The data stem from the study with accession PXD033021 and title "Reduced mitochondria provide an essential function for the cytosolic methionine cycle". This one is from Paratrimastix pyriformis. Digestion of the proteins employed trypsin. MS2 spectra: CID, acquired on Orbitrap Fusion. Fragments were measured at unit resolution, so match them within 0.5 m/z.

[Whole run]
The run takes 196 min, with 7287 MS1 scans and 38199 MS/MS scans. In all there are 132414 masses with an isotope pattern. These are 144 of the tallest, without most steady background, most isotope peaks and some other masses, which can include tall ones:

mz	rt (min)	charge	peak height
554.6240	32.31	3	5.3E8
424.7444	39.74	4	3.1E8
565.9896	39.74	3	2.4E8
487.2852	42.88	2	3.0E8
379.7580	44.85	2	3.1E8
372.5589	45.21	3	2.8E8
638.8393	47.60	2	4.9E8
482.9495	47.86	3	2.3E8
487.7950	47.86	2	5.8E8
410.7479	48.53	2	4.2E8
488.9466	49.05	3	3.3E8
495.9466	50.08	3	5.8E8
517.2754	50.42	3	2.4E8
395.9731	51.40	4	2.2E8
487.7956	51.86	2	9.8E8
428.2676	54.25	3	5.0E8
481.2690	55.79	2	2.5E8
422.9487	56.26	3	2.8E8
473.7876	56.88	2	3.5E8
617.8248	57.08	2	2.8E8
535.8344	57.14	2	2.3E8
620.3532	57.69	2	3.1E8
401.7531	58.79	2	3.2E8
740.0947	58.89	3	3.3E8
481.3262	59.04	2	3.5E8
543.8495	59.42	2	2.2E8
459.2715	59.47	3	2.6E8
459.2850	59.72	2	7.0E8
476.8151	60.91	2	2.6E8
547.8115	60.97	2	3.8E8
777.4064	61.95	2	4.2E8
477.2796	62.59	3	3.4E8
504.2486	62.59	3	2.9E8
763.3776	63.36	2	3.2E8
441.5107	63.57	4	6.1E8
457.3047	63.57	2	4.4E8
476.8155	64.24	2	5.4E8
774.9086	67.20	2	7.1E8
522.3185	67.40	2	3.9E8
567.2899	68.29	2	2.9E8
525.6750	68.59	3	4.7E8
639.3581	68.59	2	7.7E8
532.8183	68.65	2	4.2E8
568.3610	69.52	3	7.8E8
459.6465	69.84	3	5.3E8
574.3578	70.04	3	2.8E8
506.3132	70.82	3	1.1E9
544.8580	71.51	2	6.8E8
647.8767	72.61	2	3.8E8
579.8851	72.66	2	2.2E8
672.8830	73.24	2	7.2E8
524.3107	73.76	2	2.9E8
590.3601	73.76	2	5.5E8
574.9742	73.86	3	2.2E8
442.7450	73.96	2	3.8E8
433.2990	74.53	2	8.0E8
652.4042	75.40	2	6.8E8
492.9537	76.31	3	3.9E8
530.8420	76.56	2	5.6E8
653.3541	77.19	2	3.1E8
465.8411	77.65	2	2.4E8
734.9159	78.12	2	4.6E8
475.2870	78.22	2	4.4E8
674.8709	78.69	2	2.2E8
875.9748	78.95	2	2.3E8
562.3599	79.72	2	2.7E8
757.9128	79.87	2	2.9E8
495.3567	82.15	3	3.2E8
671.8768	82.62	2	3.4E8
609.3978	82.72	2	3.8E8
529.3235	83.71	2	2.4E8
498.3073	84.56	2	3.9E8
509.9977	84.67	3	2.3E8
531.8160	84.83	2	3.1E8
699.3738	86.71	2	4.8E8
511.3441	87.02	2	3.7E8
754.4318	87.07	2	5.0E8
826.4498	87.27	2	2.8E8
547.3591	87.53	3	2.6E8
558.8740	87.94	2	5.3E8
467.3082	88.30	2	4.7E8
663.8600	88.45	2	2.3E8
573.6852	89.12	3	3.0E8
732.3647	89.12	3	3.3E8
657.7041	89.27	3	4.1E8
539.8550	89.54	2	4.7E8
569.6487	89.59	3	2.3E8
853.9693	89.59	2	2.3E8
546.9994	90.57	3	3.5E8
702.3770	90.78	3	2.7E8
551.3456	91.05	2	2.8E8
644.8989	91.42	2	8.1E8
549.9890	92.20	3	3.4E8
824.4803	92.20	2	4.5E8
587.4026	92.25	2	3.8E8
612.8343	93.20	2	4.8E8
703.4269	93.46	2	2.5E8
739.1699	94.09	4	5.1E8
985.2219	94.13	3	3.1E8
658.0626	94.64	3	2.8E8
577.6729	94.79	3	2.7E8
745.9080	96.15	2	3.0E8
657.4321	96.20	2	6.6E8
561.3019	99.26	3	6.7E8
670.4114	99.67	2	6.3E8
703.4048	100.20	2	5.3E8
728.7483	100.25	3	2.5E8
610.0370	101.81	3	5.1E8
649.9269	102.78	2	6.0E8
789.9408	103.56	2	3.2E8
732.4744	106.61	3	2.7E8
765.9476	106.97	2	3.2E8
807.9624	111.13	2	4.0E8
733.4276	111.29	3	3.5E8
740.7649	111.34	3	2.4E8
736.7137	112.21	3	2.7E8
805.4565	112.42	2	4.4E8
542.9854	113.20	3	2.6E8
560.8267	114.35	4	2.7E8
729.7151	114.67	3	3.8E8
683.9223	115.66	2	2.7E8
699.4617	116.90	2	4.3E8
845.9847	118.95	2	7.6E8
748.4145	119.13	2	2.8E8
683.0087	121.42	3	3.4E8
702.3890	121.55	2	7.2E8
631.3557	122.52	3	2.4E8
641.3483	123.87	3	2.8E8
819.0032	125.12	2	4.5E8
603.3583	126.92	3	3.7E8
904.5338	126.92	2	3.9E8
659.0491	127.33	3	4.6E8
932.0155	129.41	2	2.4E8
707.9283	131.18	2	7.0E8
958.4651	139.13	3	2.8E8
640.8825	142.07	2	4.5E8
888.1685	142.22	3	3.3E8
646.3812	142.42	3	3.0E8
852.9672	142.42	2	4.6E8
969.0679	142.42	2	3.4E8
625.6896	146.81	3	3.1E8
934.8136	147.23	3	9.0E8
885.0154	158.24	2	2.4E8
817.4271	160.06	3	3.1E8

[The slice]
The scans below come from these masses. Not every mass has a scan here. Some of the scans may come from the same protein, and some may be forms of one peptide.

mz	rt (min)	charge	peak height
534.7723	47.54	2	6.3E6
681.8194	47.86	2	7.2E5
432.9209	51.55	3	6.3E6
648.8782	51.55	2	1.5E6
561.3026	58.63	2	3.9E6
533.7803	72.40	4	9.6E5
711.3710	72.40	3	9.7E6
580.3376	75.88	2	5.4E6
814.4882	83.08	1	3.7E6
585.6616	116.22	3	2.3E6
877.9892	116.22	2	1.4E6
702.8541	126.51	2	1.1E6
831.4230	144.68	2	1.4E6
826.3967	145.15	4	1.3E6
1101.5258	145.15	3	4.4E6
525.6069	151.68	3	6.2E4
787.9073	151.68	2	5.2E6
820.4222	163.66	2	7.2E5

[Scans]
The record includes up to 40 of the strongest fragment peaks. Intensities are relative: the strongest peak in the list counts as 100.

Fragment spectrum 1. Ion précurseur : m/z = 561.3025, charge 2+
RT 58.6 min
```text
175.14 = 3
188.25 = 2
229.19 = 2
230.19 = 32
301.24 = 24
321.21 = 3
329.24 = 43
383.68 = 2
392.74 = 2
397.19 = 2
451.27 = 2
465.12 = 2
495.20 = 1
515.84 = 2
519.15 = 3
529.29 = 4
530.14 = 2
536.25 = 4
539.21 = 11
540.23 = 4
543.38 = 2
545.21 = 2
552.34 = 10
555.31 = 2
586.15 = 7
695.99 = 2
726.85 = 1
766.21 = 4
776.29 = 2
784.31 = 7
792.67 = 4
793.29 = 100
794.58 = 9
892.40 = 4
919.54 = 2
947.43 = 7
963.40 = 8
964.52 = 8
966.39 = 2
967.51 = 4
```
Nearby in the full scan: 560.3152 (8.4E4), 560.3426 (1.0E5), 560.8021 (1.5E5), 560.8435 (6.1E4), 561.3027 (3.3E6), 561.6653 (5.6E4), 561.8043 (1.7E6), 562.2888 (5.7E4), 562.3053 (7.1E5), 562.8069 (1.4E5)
Shortlist:
* (+229.16)-VPC(+57.02)PTYR (prob. 99%)
Ions assigned:
ion	m/z
y1	175.14
a1	301.24
y2-NH3	321.21
b1	329.24
y4-NH3	519.15
y4	536.25
parent-H2O^2	552.34
b3	586.15
b5	784.31
y6	793.29
a6	919.54
b6	947.43

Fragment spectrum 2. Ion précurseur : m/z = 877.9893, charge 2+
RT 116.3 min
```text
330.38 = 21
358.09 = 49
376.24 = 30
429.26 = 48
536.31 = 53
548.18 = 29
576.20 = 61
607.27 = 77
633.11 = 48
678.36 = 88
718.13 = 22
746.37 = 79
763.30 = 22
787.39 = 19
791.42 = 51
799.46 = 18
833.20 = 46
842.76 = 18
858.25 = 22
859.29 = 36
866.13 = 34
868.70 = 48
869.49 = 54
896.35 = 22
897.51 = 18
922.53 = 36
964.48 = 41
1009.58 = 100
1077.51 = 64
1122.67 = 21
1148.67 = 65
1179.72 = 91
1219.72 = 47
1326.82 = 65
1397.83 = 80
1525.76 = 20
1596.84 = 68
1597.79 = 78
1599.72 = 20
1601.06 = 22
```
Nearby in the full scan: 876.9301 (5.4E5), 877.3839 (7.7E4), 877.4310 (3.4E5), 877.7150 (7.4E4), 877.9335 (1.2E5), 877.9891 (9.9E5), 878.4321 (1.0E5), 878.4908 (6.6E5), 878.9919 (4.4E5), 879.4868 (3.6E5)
Shortlist:
* (+229.16)-QAFGLSMIAAC(+57.02)K(+229.16) (prob. 99%)
Ions assigned:
ion	m/z
a1	330.38
b1	358.09
y1	376.24
b2	429.26
y2	536.31
a3	548.18
b3	576.20
y3	607.27
b4	633.11
y4	678.36
b5	746.37
y5	791.42
b6	833.20
parent-H2O^2	868.70
y6	922.53
b7	964.48
y7	1009.58
b8	1077.51
y8	1122.67
b9	1148.67
y9	1179.72
b10	1219.72
y10	1326.82
y11	1397.83

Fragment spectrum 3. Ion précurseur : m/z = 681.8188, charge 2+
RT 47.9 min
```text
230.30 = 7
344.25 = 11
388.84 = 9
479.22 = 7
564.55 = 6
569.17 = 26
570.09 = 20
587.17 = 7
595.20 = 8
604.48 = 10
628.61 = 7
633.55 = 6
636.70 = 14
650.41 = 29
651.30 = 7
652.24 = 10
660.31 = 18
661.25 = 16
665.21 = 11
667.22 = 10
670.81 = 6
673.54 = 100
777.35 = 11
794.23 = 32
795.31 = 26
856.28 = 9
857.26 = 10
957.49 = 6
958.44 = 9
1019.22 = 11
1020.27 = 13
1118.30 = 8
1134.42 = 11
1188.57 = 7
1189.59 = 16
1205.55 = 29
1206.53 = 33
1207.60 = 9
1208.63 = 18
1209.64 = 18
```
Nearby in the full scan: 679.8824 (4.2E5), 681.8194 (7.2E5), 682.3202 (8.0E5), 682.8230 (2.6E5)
Shortlist:
* (+229.16)-NYGTQ(+0.98)YC(+57.02)AR (prob. 99%)
Ions assigned:
ion	m/z
b1	344.25
a2	479.22
y4	569.17
b4	665.21
parent-NH3^2	673.54
b5	794.23
y7	856.28
b6	957.49
y8	1019.22
b8	1188.57

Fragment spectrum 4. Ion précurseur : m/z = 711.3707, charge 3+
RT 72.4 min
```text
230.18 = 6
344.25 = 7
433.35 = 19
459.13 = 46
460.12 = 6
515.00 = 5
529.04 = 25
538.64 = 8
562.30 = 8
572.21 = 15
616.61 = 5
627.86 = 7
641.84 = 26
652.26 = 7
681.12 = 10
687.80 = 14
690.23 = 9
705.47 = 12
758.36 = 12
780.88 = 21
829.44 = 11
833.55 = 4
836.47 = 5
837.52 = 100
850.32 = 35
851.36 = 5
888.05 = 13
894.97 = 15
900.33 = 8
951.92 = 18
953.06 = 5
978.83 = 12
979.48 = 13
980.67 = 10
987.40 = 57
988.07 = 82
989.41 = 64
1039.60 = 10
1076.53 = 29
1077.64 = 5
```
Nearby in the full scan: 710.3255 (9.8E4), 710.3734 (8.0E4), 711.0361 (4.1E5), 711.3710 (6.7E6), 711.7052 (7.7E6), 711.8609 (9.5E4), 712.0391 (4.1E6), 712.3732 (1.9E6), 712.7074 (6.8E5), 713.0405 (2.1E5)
Shortlist:
* (+229.16)-NDLWAARPEC(+57.02)QEGK(+229.16) (prob. 99%)
Ions assigned:
ion	m/z
b2^2	230.18
b1	344.25
y2	433.35
b2 or y10^3	459.13
b7^2	529.04
y7^2	538.64
y3	562.30
b3	572.21
y8^2	616.61
b9^2	641.84
y9^2	652.26
y10^2	687.80
y4	690.23
parent-H2O^3	705.47
b4	758.36
y11^2	780.88
b5	829.44
y12^2	837.52
y5	850.32
y5 13C	851.36
y13^2	894.97
b6	900.33
y6	979.48
y6 13C	980.67
y7	1076.53
y7 13C	1077.64

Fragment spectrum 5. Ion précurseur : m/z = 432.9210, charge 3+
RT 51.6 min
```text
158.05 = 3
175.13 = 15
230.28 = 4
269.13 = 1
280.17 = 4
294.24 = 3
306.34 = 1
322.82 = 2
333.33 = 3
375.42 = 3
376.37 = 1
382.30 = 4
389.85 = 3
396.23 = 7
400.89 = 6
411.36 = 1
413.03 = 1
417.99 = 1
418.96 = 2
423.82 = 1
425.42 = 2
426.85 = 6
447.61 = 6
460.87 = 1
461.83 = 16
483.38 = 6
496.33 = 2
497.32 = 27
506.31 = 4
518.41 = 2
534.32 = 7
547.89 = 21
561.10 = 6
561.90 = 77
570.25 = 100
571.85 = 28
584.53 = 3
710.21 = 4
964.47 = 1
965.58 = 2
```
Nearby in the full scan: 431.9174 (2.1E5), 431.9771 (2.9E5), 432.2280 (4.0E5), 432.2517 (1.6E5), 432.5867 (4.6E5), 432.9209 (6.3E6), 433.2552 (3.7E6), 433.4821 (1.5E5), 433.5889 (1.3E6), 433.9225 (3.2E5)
Shortlist:
* (+229.16)-K(+229.16)GFMAER (prob. 99%)
Ions assigned:
ion	m/z
y1-NH3	158.05
y1	175.13
b1^2	294.24
b2^2	322.82
y3	375.42
b3^2	396.23
b4^2	461.83
b5^2	497.32
y4	506.31
b6^2	561.90
y6	710.21

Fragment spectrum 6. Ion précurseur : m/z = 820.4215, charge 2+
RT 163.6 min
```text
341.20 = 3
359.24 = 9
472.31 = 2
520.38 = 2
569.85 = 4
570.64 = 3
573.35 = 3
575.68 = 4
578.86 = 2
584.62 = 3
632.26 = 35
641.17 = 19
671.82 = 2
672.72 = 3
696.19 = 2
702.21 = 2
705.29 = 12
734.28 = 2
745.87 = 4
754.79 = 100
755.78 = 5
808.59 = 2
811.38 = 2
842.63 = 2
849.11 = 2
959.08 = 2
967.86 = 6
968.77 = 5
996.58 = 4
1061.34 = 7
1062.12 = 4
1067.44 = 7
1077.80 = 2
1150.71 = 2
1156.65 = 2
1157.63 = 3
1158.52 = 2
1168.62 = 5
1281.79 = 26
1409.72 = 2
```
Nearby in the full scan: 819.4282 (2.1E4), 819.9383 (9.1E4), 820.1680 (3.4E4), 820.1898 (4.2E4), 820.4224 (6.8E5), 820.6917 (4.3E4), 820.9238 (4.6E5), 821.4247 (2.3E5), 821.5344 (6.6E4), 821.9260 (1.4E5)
Shortlist:
* (+229.16)-GTC(+57.02)WDFATIQVL (prob. 99%)
Ions assigned:
ion	m/z
y3-H2O	341.20
y3	359.24
y4	472.31
a3	520.38
y5	573.35
parent-H2O^2	811.38
b6	996.58
b7	1067.44
b8-H2O	1150.71
b8	1168.62
b9	1281.79
b10	1409.72

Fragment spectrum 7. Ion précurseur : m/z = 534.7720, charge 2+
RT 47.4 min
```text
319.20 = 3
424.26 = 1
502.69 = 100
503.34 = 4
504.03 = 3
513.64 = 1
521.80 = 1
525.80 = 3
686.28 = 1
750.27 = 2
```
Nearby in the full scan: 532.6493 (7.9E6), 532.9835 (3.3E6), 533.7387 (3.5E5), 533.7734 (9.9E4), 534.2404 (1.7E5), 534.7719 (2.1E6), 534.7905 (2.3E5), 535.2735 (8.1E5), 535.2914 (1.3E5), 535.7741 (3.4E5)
Shortlist:
* (+229.16)-M(+15.99)LMESGR (prob. 35%)
* (+229.16)-MLM(+15.99)ESGR (prob. 25%)
The fragments leave the site open.
Ions assigned for the leading candidate:
ion	m/z
y3	319.20
parent-H2O^2	525.80
b4	750.27

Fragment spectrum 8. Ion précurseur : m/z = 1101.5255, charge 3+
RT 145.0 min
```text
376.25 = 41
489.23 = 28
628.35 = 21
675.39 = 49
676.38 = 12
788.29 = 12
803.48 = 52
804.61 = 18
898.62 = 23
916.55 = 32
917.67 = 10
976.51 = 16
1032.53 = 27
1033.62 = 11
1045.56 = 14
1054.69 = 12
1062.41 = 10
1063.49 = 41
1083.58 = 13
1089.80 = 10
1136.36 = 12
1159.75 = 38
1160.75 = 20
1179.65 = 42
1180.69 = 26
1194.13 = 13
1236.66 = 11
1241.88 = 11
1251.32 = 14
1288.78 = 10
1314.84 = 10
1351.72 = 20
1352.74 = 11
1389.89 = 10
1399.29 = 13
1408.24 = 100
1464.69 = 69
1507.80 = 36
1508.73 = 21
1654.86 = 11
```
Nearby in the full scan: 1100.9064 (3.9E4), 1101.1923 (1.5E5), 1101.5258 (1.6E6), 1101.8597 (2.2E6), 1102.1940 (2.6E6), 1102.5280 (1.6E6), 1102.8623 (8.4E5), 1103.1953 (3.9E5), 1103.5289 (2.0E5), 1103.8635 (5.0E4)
Shortlist:
* (+229.16)-DIGIC(+57.02)DEFGDGVM(+15.99)DGSTEGGEIQWLK(+229.16) (prob. 99%)
Ions assigned:
ion	m/z
y1	376.25
y2	489.23
b4	628.35
y3	675.39
y3 13C	676.38
b5	788.29
y4	803.48
y4 13C	804.61
y14^2 or y5-H2O	898.62
y5	916.55
y5 13C	917.67
y16^2	976.51
b7	1032.53
b7 13C	1033.62
y6	1045.56
y18^2	1062.41
b18-H2O^2	1063.49
y19^2	1136.36
y8	1159.75
y8 13C	1160.75
b8	1179.65
b8 13C	1180.69
b21^2	1194.13
b9	1236.66
y9	1288.78
b23^2	1314.84
b10	1351.72
b10 13C	1352.74
y10	1389.89
b12	1507.80
b12 13C	1508.73
b13	1654.86

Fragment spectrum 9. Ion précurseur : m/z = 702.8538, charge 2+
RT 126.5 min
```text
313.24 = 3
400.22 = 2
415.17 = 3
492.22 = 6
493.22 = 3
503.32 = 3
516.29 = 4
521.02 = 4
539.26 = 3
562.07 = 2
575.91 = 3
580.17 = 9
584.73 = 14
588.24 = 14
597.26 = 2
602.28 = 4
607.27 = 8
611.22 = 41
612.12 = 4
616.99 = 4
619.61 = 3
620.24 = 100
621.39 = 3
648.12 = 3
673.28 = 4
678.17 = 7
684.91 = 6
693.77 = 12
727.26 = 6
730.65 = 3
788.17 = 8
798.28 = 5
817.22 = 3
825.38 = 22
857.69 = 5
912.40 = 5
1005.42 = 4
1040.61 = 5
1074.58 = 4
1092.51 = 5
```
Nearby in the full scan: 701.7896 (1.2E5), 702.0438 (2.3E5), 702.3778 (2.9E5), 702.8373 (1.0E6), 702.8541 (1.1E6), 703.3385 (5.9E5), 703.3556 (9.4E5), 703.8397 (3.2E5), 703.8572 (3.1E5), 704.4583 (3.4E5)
Shortlist:
* (+229.16)-DYVAFSQQAF (prob. 99%)
Ions assigned:
ion	m/z
y4	493.22
y5	580.17
b3	607.27
b4	678.17
parent-H2O^2	693.77
y6	727.26
y7	798.28
b5	825.38
b6	912.40
b7	1040.61

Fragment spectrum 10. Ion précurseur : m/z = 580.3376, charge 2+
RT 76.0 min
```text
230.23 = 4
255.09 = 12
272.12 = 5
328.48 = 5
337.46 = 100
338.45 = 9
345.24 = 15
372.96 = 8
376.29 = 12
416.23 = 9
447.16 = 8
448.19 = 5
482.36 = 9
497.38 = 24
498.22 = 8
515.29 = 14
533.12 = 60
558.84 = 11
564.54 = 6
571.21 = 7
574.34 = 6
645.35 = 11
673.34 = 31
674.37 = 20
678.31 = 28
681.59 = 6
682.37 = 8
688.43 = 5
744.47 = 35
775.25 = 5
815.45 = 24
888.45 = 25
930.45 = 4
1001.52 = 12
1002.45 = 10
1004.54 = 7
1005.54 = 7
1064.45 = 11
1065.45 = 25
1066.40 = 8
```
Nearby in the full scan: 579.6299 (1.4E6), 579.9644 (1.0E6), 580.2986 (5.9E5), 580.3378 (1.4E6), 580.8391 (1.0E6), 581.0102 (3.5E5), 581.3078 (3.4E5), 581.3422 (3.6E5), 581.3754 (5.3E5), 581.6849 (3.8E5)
Shortlist:
* (+229.16)-DAVYPIPR (prob. 99%)
Ions assigned:
ion	m/z
y2-NH3	255.09
y2	272.12
b1	345.24
y6^2	372.96
b2	416.23
y4	482.36
b3-H2O	497.38
b3	515.29
y5	645.35
b4	678.31
y6	744.47
y7	815.45
b6	888.45

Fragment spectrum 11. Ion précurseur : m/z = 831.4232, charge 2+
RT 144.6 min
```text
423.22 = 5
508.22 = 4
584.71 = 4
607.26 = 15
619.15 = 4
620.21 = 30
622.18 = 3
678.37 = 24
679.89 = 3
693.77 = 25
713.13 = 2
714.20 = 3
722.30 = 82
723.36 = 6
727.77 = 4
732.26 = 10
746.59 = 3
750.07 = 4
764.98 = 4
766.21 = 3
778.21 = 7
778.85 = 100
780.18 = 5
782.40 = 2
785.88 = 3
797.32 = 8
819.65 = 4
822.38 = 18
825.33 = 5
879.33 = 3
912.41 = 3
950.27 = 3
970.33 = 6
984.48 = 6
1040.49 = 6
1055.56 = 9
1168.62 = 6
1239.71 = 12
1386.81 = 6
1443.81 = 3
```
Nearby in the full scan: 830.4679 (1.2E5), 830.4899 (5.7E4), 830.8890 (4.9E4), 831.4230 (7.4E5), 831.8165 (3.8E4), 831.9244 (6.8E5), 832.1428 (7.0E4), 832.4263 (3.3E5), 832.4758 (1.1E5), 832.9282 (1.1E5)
Against scan 9, this peptide measures about 257.14 Da heavier. Shared peaks include scan 9's b3, b4, b5, b6 and b7. Moved by the same mass: that scan's y6 to 984.48 (y9 here), y7 to 1055.56 (y10 here).
Shortlist:
* (+229.16)-DYVAFSQQAFGLS (prob. 99%)
Ions assigned:
ion	m/z
y4	423.22
b2	508.22
b3	607.26
y6	622.18
b4	678.37
y7-H2O	732.26
parent-H2O^2	822.38
b5	825.33
b6	912.41
y9	984.48
b7	1040.49
y10	1055.56
b8	1168.62
b9	1239.71
b10	1386.81
b11	1443.81

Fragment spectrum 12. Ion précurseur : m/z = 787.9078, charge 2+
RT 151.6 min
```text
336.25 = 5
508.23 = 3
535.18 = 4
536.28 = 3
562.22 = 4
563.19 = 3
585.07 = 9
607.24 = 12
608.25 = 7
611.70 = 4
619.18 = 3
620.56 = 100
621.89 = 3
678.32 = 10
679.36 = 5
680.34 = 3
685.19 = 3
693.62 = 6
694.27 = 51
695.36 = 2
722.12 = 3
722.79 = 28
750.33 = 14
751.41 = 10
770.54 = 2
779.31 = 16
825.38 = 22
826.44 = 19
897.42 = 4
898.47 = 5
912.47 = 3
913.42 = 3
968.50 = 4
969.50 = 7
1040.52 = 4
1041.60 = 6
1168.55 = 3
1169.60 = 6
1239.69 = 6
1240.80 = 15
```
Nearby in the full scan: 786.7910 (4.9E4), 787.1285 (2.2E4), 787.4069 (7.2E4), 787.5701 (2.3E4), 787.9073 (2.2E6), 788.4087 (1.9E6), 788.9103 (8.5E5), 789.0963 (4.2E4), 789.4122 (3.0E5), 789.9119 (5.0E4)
Relative to scan 11, the neutral mass is about 87.03 Da lighter. Recurring here: scan 11's b2, b3, b4, b5, b6, b7, b8 and b9. Shifted by that mass: scan 11's y4 to 336.25 (y3 here), y6 to 535.18 (y5 here), y9 to 897.42 (y8 here), y10 to 968.50 (y9 here).
Shortlist:
* (+229.16)-DYVAFSQQAFGL (prob. 99%)
Ions assigned:
ion	m/z
y3	336.25
b2	508.23
y5	535.18
b3	607.24
b4	678.32
b4 13C	679.36
y7	750.33
b5	825.38
y8	897.42
b6	912.47
y9	968.50
b7	1040.52
b8	1168.55
b9	1239.69

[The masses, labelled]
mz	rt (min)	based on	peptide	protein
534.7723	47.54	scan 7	(+229.16)-M(+15.99)LMESGR (only a guess)	Hect e3 ubiquitin (A0ABQ8UIW6), if the peptide is right
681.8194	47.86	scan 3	(+229.16)-NYGTQ(+0.98)YC(+57.02)AR	Hect e3 ubiquitin (A0ABQ8UIW6)
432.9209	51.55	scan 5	(+229.16)-K(+229.16)GFMAER	Hect e3 ubiquitin (A0ABQ8UIW6)
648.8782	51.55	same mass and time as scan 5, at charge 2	(+229.16)-K(+229.16)GFMAER	Hect e3 ubiquitin (A0ABQ8UIW6)
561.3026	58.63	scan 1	(+229.16)-VPC(+57.02)PTYR	Hect e3 ubiquitin (A0ABQ8UIW6)
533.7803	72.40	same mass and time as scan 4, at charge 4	(+229.16)-NDLWAARPEC(+57.02)QEGK(+229.16)	Hect e3 ubiquitin (A0ABQ8UIW6)
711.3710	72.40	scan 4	(+229.16)-NDLWAARPEC(+57.02)QEGK(+229.16)	Hect e3 ubiquitin (A0ABQ8UIW6)
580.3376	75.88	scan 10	(+229.16)-DAVYPIPR	a variant or close relative of Hect e3 ubiquitin (A0ABQ8UIW6)
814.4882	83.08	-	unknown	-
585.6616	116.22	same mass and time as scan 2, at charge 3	(+229.16)-QAFGLSMIAAC(+57.02)K(+229.16)	Hect e3 ubiquitin (A0ABQ8UIW6)
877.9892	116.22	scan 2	(+229.16)-QAFGLSMIAAC(+57.02)K(+229.16)	Hect e3 ubiquitin (A0ABQ8UIW6)
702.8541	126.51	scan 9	(+229.16)-DYVAFSQQAF	Hect e3 ubiquitin (A0ABQ8UIW6)
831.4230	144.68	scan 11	(+229.16)-DYVAFSQQAFGLS	Hect e3 ubiquitin (A0ABQ8UIW6)
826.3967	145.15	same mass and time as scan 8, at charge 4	(+229.16)-DIGIC(+57.02)DEFGDGVM(+15.99)DGSTEGGEIQWLK(+229.16)	Hect e3 ubiquitin (A0ABQ8UIW6)
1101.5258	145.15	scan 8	(+229.16)-DIGIC(+57.02)DEFGDGVM(+15.99)DGSTEGGEIQWLK(+229.16)	Hect e3 ubiquitin (A0ABQ8UIW6)
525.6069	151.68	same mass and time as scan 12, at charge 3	(+229.16)-DYVAFSQQAFGL	Hect e3 ubiquitin (A0ABQ8UIW6)
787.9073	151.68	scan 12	(+229.16)-DYVAFSQQAFGL	Hect e3 ubiquitin (A0ABQ8UIW6)
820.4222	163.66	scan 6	(+229.16)-GTC(+57.02)WDFATIQVL	Hect e3 ubiquitin (A0ABQ8UIW6)

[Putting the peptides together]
- Scans 1, 2, 3, 4, 5, 6, 8, 9, 10, 11 and 12: 11 peptides of Hect e3 ubiquitin (PAPYR_5914, A0ABQ8UIW6) or of its close relatives. Scan 7 may belong here too.